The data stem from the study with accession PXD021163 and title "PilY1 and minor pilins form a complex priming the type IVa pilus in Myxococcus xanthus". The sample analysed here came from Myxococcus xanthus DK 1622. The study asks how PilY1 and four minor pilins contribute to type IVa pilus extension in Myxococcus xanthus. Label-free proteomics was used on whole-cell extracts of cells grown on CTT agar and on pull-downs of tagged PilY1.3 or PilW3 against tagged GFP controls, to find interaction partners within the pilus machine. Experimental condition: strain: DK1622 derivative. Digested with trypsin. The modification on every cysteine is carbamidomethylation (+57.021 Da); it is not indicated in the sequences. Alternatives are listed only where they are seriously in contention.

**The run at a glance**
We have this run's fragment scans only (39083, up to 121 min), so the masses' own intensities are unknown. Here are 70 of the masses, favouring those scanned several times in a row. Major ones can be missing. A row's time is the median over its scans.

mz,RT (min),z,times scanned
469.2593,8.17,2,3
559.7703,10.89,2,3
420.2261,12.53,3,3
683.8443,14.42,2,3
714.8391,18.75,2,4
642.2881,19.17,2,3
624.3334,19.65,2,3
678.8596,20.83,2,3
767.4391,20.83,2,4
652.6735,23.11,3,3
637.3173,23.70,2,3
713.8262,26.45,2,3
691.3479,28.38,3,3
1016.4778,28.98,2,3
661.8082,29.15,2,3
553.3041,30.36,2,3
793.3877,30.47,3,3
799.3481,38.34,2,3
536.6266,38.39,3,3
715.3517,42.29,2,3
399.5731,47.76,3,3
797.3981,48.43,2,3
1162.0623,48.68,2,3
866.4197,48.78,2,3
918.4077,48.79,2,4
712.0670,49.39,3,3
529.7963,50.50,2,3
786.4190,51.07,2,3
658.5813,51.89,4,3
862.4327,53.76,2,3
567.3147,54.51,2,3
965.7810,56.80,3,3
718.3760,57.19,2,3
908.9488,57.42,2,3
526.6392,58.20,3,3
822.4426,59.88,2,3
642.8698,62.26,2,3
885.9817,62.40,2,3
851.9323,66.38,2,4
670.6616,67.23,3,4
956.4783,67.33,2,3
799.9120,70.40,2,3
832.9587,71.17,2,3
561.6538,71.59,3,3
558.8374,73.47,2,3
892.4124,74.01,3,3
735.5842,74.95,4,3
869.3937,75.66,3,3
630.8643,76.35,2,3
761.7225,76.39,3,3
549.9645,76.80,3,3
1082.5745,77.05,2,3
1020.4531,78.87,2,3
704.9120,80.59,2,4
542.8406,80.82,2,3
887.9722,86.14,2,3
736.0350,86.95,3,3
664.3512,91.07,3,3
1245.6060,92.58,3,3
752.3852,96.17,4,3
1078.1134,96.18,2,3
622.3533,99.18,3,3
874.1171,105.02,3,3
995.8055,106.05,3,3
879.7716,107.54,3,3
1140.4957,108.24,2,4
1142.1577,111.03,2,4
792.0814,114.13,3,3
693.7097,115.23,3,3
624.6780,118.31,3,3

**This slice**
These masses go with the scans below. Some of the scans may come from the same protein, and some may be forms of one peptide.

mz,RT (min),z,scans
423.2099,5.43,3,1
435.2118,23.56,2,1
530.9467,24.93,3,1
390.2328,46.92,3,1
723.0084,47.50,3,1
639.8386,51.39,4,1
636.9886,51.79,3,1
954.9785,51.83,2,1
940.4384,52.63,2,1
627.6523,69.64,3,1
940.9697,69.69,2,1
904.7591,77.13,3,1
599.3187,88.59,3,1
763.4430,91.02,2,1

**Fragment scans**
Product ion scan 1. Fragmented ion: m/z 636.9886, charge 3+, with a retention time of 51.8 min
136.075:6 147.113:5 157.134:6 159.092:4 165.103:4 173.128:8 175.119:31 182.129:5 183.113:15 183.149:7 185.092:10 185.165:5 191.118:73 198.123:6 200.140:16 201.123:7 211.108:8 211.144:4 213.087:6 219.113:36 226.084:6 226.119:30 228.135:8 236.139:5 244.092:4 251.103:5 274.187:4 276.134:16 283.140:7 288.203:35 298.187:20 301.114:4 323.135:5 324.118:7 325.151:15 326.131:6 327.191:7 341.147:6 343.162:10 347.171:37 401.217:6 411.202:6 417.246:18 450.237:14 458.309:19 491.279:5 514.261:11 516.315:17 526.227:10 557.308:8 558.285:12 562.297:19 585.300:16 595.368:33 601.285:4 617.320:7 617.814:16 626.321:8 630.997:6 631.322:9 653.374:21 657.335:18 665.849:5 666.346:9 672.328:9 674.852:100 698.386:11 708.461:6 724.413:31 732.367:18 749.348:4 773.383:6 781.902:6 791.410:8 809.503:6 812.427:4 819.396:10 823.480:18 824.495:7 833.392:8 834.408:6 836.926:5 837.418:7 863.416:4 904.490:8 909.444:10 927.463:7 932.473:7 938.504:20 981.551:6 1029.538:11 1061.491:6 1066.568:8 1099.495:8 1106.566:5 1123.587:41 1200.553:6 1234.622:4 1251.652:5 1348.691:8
Labelled peaks: 674.85 = y12^2+ | 191.12 = a2 | 1123.59 = y10 | 347.17 = b3 | 219.11 = b2 | 288.20 = y2 | 724.41 = y6 | 175.12 = y1 | 226.12 = internal PQ | 653.37 = y5 | 938.50 = y8 | 562.30 = y10^2+ | 732.37 = y13^2+ | 417.25 = y3 | 823.48 = y7 | 516.32 = y4 | 617.81 = y11-NH3^2+ | 200.14 = internal QV-CO | 276.13 = internal FQ | 526.23 = internal PQGQD | 185.09 = internal DP-CO | 343.16 = internal QVD | 1066.57 = y9 | 228.14 = internal QV | 626.32 = y11^2+ | 1348.69 = y12 | 327.19 = y5^2+ | 283.14 = internal PQG | 837.42 = y15-NH3^2+ | 617.32 = y11-H2O^2+ | 411.20 = internal PQGQ | 781.90 = y14^2+ | 341.15 = internal DPQ | 773.38 = y14-NH3^2+ | 198.12 = internal PQ-CO | 213.09 = internal DP | 1251.65 = y11 | 836.93 = y15-H2O^2+ | 665.85 = y12-H2O^2+ | 1106.57 = y10-NH3 | 244.09 = internal QD | 1234.62 = y11-NH3 | 301.11 = internal GQD
Proposed peptides:
1. AFQVDPQGQDVAHVEIR, 99%
Source protein: Tim44-like domain-containing protein (MXAN_3756, Q1D5Y5)

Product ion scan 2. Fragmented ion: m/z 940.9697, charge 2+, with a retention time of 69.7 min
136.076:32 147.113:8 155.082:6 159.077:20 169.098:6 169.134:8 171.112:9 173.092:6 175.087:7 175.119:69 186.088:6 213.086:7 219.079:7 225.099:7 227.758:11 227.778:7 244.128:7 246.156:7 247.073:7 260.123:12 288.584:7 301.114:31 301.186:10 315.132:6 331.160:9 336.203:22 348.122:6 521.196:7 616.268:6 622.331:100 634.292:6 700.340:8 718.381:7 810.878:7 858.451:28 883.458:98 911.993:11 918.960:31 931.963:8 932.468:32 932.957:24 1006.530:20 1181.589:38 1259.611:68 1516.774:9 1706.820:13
Labelled peaks: 622.33 = y5 | 883.46 = y15^2+ | 175.12 = y1 | 1259.61 = b11 | 1181.59 = y10 | 932.47 = prec-NH3^2+ | 1706.82 = b15 | 1516.77 = y13-NH3 | 931.96 = prec-H2O^2+ | 700.34 = b6 | 247.07 = b2 | 219.08 = a2 | 173.09 = internal AT | 155.08 = internal AT-H2O | 348.12 = b3
Proposed peptides:
1. DMTPVRPFLSDATFQR, 90%
Source protein: Tim44-like domain-containing protein (MXAN_3756, Q1D5Y5)

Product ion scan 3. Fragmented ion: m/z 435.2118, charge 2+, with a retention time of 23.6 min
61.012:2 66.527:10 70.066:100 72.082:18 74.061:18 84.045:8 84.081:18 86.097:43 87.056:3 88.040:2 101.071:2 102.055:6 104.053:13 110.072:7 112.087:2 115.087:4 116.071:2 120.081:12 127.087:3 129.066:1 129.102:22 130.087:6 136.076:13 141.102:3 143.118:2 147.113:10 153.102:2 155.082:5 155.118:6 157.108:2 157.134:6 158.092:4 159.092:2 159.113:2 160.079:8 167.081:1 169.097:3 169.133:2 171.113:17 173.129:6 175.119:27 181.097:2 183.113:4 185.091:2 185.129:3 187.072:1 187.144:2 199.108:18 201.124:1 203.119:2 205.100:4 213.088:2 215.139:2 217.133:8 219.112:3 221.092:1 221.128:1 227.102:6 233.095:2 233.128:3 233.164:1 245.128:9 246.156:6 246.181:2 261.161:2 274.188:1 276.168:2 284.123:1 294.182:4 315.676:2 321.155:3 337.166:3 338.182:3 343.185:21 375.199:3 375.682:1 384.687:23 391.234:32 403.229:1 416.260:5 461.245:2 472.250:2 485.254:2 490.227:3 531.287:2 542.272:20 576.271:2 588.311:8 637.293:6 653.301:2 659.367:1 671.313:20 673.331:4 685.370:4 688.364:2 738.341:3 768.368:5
Labelled peaks: 70.07 = imm P | 175.12 = y1 | 384.69 = y6^2+ | 542.27 = y4 | 671.31 = y5 | 74.06 = a1 | 199.11 = b2 | 171.11 = a2 | 136.08 = imm Y | 120.08 = imm F | 84.05 = imm E-H2O | 227.10 = internal PE | 102.06 = imm E | 768.37 = y6 | 158.09 = y1-NH3 | 321.16 = y2-NH3 | 338.18 = y2 | 112.09 = imm R-NH3 | 181.10 = b2-H2O | 653.30 = y5-H2O | 157.11 = y1-H2O | 485.25 = y3 | 187.07 = internal EG | 284.12 = internal PEG | 375.68 = y6-H2O^2+
Proposed peptides:
1. TPEGFYR, 99%
Source protein: Isocitrate lyase (aceA, Q1CYF7)

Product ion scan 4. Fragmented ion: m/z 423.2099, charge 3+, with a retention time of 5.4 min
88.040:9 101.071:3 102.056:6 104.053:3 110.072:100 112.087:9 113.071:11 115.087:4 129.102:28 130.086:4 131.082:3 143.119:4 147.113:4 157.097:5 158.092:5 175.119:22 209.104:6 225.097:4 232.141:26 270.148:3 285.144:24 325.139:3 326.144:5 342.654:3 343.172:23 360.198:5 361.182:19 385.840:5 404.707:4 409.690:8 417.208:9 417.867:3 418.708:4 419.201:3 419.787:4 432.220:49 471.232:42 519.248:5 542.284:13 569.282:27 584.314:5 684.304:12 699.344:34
Labelled peaks: 110.07 = imm H | 432.22 = y4 | 471.23 = b4 | 699.34 = b6 | 569.28 = y5 | 232.14 = y2 | 285.14 = y5^2+ | 343.17 = b3 | 175.12 = y1 | 361.18 = y3 | 684.30 = y6 | 417.21 = prec-H2O^3+ | 112.09 = imm R-NH3 | 88.04 = imm D | 209.10 = internal HA | 102.06 = imm E | 584.31 = b5 | 326.14 = b3-NH3 | 158.09 = y1-NH3 | 418.71 = b7^2+ | 342.65 = y6^2+ | 101.07 = imm Q
Proposed peptides:
1. RADQIDHAEGR, 99%
Source protein: Isocitrate lyase (aceA, Q1CYF7)

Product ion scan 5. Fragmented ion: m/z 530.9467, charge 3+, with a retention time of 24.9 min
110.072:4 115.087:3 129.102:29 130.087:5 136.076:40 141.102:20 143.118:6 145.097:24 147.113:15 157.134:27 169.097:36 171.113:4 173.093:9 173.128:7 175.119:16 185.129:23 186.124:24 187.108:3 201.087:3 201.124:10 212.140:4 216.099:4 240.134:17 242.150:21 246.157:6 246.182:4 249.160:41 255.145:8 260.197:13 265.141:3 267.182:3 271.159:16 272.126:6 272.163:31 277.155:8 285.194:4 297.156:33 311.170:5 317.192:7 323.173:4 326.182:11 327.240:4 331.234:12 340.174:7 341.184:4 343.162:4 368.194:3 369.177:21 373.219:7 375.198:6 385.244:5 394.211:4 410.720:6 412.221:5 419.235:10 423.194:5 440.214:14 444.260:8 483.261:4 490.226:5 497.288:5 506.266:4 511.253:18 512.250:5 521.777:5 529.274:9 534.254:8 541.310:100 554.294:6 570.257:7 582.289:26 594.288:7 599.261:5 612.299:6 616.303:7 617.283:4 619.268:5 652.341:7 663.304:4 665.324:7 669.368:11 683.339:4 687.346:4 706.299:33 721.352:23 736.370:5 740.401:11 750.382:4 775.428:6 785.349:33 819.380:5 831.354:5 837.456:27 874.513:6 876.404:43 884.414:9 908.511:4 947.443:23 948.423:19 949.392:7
Labelled peaks: no assignments
Proposed peptides: none found

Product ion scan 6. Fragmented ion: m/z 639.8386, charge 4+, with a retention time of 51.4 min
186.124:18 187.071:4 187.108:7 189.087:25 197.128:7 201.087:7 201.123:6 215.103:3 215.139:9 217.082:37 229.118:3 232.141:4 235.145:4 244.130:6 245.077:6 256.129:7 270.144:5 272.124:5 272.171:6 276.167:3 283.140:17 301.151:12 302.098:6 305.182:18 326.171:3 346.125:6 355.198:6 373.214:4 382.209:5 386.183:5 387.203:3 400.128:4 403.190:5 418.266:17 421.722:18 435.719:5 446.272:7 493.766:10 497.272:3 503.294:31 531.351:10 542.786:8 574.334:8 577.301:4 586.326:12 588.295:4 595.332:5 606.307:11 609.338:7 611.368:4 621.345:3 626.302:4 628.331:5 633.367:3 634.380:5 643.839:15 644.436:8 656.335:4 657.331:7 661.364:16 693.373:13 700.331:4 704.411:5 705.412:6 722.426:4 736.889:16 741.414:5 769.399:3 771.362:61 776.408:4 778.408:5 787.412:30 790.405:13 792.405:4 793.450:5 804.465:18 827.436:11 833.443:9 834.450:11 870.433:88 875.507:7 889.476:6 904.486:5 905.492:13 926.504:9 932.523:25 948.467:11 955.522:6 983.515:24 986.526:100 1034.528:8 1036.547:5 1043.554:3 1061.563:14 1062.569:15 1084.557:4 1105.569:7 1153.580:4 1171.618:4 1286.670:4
Labelled peaks: 986.53 = y10 | 870.43 = b8 | 771.36 = b7 | 217.08 = internal ES | 503.29 = y5 | 189.09 = internal TS | 983.52 = b9 | 186.12 = y3-H2O^2+ | 283.14 = internal SVN-H2O | 661.36 = y7 | 790.41 = y8 | 301.15 = internal SVN | 586.33 = y12^2+ | 834.45 = y17-H2O^2+ | 493.77 = y10^2+ | 215.14 = internal IT | 574.33 = y6 | 542.79 = b10^2+ | 446.27 = y4 | 187.11 = internal SV | 197.13 = internal PV | 201.12 = internal VE-CO | 955.52 = a9 | 889.48 = y9 | 245.08 = internal ED | 386.18 = b7^2+ | 435.72 = b8^2+ | 778.41 = y16-NH3^2+ | 1153.58 = b11-H2O | 776.41 = b15-H2O^2+ | 577.30 = b11-H2O^2+ | 1084.56 = b10 | 656.34 = b6 | 326.17 = internal PVE | 215.10 = internal DV | 276.17 = y2 | 229.12 = internal VE
Proposed peptides:
1. AGLREEDVITSVNGKPVESAGGLTR with an M+1 precursor, 90%
Source protein: Protease DO family protein (MXAN_0934, Q1DDS8)

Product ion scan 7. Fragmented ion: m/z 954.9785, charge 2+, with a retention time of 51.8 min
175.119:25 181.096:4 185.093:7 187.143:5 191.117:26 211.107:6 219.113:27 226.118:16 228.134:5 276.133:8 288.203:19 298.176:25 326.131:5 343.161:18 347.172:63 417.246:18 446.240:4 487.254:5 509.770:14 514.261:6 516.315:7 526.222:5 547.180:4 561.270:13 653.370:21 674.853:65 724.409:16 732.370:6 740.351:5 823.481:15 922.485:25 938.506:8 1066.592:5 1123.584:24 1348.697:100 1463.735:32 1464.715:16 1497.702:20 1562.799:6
Same neutral mass as scan 1, in a different charge state and at about the same time. Recurring here: that scan's y5, y6, y7, y8, y10, y12, y12^2+ and y13^2+.
Labelled peaks: 1348.70 = y12 | 674.85 = y12^2+ | 347.17 = b3 | 1463.74 = y13 | 219.11 = b2 | 191.12 = a2 | 175.12 = y1 | 1123.58 = y10 | 653.37 = y5 | 288.20 = y2 | 343.16 = internal QVD | 417.25 = y3 | 724.41 = y6 | 226.12 = internal PQ | 823.48 = y7 | 561.27 = b5 | 938.51 = y8 | 276.13 = internal FQ | 516.32 = y4 | 1562.80 = y14 | 732.37 = y13^2+ | 228.13 = internal QV | 526.22 = internal PQGQD | 446.24 = b4
Proposed peptides:
1. AFQVDPQGQDVAHVEIR, 99%
Source protein: Tim44-like domain-containing protein (MXAN_3756, Q1D5Y5)

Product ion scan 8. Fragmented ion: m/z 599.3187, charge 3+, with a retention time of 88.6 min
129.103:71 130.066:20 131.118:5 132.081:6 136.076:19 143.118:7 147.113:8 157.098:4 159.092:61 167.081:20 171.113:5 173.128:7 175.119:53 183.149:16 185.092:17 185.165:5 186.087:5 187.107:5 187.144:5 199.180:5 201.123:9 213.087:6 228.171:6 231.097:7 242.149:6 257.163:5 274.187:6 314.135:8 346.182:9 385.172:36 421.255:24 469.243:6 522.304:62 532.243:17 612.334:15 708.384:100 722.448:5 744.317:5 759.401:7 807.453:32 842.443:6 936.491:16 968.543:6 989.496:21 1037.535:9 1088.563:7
Labelled peaks: 708.38 = y5 | 522.30 = y4 | 159.09 = imm W | 175.12 = y1 | 385.17 = internal PSEA | 807.45 = y6 | 421.26 = y3 | 989.50 = b9 | 167.08 = internal PS-H2O | 185.09 = internal PS | 532.24 = internal PSEAF | 936.49 = y7 | 612.33 = b6 | 1037.54 = y8 | 346.18 = y5-NH3^2+ | 314.14 = internal PSE | 1088.56 = b10 | 231.10 = internal TE | 759.40 = b7 | 213.09 = internal TE-H2O | 274.19 = y2 | 228.17 = b2 | 842.44 = b8-H2O | 257.16 = y2-NH3 | 157.10 = internal PS-CO
Proposed peptides:
1. KVPSEAFTEVWTFVR, 99%
Source protein: Tim44-like domain-containing protein (MXAN_3756, Q1D5Y5)

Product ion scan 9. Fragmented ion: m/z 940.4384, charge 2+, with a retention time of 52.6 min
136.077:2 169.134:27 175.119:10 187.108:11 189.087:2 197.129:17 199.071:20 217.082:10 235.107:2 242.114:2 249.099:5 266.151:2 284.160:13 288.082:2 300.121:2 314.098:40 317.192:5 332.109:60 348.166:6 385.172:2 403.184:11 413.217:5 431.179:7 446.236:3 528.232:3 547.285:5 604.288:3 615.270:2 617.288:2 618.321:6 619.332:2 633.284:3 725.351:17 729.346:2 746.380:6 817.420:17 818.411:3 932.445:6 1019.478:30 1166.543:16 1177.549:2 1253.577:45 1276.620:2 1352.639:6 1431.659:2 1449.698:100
Labelled peaks: 1449.70 = y14 | 332.11 = b3 | 1253.58 = y12 | 314.10 = b3-H2O | 1019.48 = y10 | 169.13 = internal VP-CO | 199.07 = b2-H2O | 817.42 = y8 | 725.35 = y14^2+ | 197.13 = internal VP | 1166.54 = y11 | 284.16 = internal PVS | 403.18 = a4 | 187.11 = internal VS | 175.12 = y1 | 217.08 = b2 | 431.18 = b4 | 932.45 = y9 | 618.32 = y6 | 746.38 = y7 | 1352.64 = y13 | 547.29 = y5 | 317.19 = y3 | 528.23 = b5 | 446.24 = y4 | 633.28 = internal PVSFSD | 266.15 = internal PVS-H2O | 729.35 = y7-NH3 | 189.09 = a2 | 235.11 = internal SF
Proposed peptides:
1. DTDVPVSFSDAQATEAAR, 99%
Source protein: Tim44-like domain-containing protein (MXAN_3756, Q1D5Y5)

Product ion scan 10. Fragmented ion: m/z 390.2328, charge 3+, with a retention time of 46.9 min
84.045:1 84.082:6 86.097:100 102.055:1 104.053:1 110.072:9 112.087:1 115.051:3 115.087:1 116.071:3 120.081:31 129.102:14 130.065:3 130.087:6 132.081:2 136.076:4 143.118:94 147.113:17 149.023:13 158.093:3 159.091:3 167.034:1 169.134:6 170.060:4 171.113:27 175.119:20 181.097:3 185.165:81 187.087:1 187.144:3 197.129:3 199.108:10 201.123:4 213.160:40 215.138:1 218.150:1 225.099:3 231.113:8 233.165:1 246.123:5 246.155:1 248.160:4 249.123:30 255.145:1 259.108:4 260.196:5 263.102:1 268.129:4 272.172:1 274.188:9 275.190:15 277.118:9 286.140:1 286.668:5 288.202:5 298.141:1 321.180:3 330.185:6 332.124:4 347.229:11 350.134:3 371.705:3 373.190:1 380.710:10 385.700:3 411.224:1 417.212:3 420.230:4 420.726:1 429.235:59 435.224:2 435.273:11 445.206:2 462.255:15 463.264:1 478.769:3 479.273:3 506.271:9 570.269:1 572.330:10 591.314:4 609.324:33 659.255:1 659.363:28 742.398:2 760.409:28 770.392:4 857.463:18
Labelled peaks: 86.10 = imm L/I | 185.17 = a2 | 429.24 = y7^2+ | 213.16 = b2 | 120.08 = imm F | 659.36 = y5 | 760.41 = y6 | 171.11 = internal PT-CO | 175.12 = y1 | 857.46 = y7 | 435.27 = y3 | 380.71 = y6^2+ | 199.11 = internal PT | 572.33 = y4 | 110.07 = imm H | 330.19 = y5^2+ | 169.13 = internal VP-CO | 286.67 = y4^2+ | 288.20 = y2 | 420.23 = y7-H2O^2+ | 268.13 = internal PTS-H2O | 321.18 = y5-H2O^2+ | 197.13 = internal VP | 181.10 = internal PT-H2O | 158.09 = y1-NH3 | 479.27 = y8^2+ 13C | 371.71 = y6-H2O^2+ | 478.77 = y8^2+ | 225.10 = internal SH | 742.40 = y6-H2O | 570.27 = internal PTSHF | 420.73 = y7-NH3^2+ | 286.14 = internal PTS | 112.09 = imm R-NH3
Proposed peptides:
1. VLVPTSHFIR, 99%
Source protein: Isocitrate lyase (aceA, Q1CYF7)

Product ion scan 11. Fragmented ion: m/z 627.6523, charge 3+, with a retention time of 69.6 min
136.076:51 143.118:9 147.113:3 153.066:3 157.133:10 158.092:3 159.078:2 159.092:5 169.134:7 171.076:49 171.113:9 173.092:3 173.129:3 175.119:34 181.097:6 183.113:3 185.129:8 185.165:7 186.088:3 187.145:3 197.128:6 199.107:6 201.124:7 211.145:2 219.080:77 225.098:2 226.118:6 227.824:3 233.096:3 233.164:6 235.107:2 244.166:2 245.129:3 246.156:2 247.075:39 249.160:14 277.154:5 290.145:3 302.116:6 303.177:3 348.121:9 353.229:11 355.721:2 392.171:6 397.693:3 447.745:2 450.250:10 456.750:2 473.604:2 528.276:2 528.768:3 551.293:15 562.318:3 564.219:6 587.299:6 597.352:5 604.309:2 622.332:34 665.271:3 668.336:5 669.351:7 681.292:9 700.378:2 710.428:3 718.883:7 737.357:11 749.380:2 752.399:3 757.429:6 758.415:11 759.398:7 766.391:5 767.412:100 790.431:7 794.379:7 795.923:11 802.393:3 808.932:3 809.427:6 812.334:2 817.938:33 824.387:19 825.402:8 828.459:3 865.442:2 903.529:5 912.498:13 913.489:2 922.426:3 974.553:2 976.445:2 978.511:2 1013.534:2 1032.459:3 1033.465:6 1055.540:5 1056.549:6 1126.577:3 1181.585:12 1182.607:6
Same neutral mass as scan 2, at another charge and at about the same time. The peaks in common include that scan's b2, b3, y1, y5 and y10.
Labelled peaks: 767.41 = y13^2+ | 219.08 = a2 | 247.08 = b2 | 622.33 = y5 | 175.12 = y1 | 817.94 = y14^2+ | 824.39 = y7 | 551.29 = y4 | 1181.59 = y10 | 353.23 = internal PVR | 758.42 = y13-H2O^2+ | 737.36 = y6 | 450.25 = y3 | 348.12 = b3 | 171.11 = internal TP-CO | 718.88 = y12^2+ | 169.13 = internal PV-CO | 201.12 = internal LS | 669.35 = y11^2+ | 197.13 = internal PV | 809.43 = y14-NH3^2+ | 199.11 = internal TP | 181.10 = internal TP-H2O | 597.35 = internal PVRPF | 183.11 = internal LS-H2O | 303.18 = y2 | 245.13 = internal PF | 173.09 = internal AT | 808.93 = y14-H2O^2+ | 158.09 = y1-NH3 | 233.10 = internal MT | 173.13 = internal LS-CO | 1126.58 = b10-H2O
Proposed peptides:
1. DMTPVRPFLSDATFQR, 99%
Source protein: Tim44-like domain-containing protein (MXAN_3756, Q1D5Y5)

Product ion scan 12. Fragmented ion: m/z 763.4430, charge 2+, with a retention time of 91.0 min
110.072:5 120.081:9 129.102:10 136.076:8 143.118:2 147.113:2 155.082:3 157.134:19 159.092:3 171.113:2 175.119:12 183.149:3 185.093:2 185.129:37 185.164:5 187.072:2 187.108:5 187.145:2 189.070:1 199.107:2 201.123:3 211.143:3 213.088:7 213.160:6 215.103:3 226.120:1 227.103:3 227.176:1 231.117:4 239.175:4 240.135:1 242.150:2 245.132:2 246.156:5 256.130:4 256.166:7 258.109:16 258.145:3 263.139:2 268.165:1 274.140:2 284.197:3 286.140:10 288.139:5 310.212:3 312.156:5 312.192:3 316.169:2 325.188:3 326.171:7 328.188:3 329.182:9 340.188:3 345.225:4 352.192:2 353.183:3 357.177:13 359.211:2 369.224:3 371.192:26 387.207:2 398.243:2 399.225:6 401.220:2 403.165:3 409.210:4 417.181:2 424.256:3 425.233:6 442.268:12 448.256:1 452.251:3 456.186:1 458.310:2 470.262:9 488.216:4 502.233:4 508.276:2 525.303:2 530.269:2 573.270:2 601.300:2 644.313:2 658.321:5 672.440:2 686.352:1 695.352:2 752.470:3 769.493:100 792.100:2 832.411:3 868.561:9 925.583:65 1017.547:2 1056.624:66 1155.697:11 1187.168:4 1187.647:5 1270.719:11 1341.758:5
Labelled peaks: 769.49 = y7 | 1056.62 = y10 | 925.58 = y9 | 185.13 = b2 | 371.19 = b4 | 157.13 = a2 | 258.11 = internal AAD | 357.18 = internal AADV | 175.12 = y1 | 442.27 = a5 | 1155.70 = y11 | 1270.72 = y12 | 286.14 = internal ADV | 868.56 = y8 | 470.26 = b5 | 256.17 = b3 | 213.16 = internal LV | 246.16 = y2 | 185.16 = internal LV-CO | 658.32 = b7 | 187.11 = internal DV-CO | 1341.76 = y13 | 288.14 = internal VMG | 345.23 = y3 | 231.12 = internal VM | 215.10 = internal DV | 353.18 = b4-H2O | 752.47 = y7-NH3 | 284.20 = internal LVA | 403.17 = internal DVMG | 312.19 = internal PTL | 452.25 = b5-H2O | 458.31 = y4 | 187.07 = internal AD | 171.11 = internal VA | 199.11 = internal PT | 387.21 = internal VMGV | 601.30 = b6 | 143.12 = internal VA-CO | 417.18 = internal ADVM | 672.44 = y6 | 189.07 = internal MG | 227.18 = internal LL
Proposed peptides:
1. LAADVMGVPTLLVAR, 99%
Source protein: Isocitrate lyase (aceA, Q1CYF7)

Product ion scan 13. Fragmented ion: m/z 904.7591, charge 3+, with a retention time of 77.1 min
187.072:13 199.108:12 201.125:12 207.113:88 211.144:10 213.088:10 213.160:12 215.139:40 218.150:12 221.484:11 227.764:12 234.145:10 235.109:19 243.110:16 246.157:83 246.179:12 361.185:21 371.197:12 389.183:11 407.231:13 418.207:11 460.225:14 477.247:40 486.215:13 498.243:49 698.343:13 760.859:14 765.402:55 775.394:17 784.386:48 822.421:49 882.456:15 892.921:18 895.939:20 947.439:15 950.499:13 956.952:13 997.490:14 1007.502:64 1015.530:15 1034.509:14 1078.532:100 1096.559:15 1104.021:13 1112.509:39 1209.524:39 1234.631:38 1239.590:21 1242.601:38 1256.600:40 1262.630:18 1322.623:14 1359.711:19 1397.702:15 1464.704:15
Labelled peaks: no assignments
Proposed peptides: unknown

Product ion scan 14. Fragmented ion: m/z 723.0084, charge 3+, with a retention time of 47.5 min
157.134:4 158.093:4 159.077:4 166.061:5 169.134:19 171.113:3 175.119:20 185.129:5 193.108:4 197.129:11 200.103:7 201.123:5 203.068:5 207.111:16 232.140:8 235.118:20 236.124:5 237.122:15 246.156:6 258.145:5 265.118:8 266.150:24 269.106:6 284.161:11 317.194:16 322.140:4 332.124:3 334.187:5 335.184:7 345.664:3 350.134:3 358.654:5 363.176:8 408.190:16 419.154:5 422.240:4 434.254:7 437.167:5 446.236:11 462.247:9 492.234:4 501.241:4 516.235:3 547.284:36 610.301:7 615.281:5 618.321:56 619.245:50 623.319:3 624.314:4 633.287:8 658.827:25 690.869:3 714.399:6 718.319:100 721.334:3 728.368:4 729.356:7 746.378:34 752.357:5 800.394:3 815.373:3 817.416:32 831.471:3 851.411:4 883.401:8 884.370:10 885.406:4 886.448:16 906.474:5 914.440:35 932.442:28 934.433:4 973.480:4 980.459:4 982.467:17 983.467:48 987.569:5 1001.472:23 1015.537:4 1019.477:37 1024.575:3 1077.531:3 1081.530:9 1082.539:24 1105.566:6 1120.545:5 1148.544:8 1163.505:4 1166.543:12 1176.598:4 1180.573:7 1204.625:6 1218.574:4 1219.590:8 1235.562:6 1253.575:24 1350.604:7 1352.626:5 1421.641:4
Relative to scan 9, the neutral mass is about 287.14 Da heavier. Recurring here: scan 9's y5, y6, y7, y8, y9, y10, y11 and y12. Shifted by that mass: that scan's b3 to 619.25 (b5 here), b4 to 718.32 (b6 here), b5 to 815.37 (b7 here).
Labelled peaks: 718.32 = b6 | 618.32 = y6 | 619.25 = b5 | 983.47 = b9-H2O | 1019.48 = y10 | 547.28 = y5 | 914.44 = b8 | 746.38 = y7 | 817.42 = y8 | 932.44 = y9 | 1253.58 = y12 | 266.15 = internal PVS-H2O | 1001.47 = b9 | 175.12 = y1 | 169.13 = internal VP-CO | 408.19 = b7^2+ | 886.45 = a8 | 317.19 = y3 | 1166.54 = y11 | 284.16 = internal PVS | 197.13 = internal VP | 446.24 = y4 | 633.29 = internal PVSFSD | 1148.54 = b10 | 1350.60 = b12 | 200.10 = internal AQ | 729.36 = y7-NH3 | 246.16 = y2 | 203.07 = internal SD | 437.17 = internal SFSD | 1120.55 = a10 | 973.48 = a9 | 492.23 = b9-H2O^2+ | 728.37 = y7-H2O | 501.24 = b9^2+ | 322.14 = internal SFS | 1421.64 = b13 | 158.09 = y1-NH3 | 332.12 = internal FSD-H2O | 350.13 = internal FSD | 800.39 = y8-NH3 | 815.37 = b7
Proposed peptides:
1. MRDTDVPVSFSDAQATEAAR, 99%
Source protein: Tim44-like domain-containing protein (MXAN_3756, Q1D5Y5)
Another precursor seems to contribute: GAPHVVMEYVEGR/2 at m/z 722.36, with 232.14 = y2 | 363.18 = b4 | 462.25 = b5 | 623.32 = y5 | 752.36 = y6 | 883.40 = y7 | 982.47 = y8 | 1081.53 = y9

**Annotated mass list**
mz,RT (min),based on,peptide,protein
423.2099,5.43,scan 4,RADQIDHAEGR,aceA
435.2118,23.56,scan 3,TPEGFYR,aceA
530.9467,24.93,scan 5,unknown,-
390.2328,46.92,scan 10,VLVPTSHFIR,aceA
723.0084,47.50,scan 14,MRDTDVPVSFSDAQATEAAR,Tim44-like domain-containing protein (Q1D5Y5)
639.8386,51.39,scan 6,AGLREEDVITSVNGKPVESAGGLTR with an M+1 precursor,Protease DO family protein (Q1DDS8)
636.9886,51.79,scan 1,AFQVDPQGQDVAHVEIR,Tim44-like domain-containing protein (Q1D5Y5)
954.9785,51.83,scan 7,AFQVDPQGQDVAHVEIR,Tim44-like domain-containing protein (Q1D5Y5)
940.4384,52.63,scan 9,DTDVPVSFSDAQATEAAR,Tim44-like domain-containing protein (Q1D5Y5)
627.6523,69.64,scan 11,DMTPVRPFLSDATFQR,Tim44-like domain-containing protein (Q1D5Y5)
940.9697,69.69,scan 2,DMTPVRPFLSDATFQR,Tim44-like domain-containing protein (Q1D5Y5)
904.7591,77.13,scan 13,unknown,-
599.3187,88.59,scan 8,KVPSEAFTEVWTFVR,Tim44-like domain-containing protein (Q1D5Y5)
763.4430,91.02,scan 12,LAADVMGVPTLLVAR,aceA

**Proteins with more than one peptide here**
- Scans 1, 2, 7, 8, 9, 11 and 14: 5 peptides of Tim44-like domain-containing protein (MXAN_3756, Q1D5Y5). These scans cover residues 163-178, 225-259 and 404-420 of its 654 residues.
- Scans 3, 4, 10 and 12: 4 peptides of Isocitrate lyase (aceA, Q1CYF7). These scans cover residues 129-139, 196-205, 212-226 and 254-260 of its 428 residues.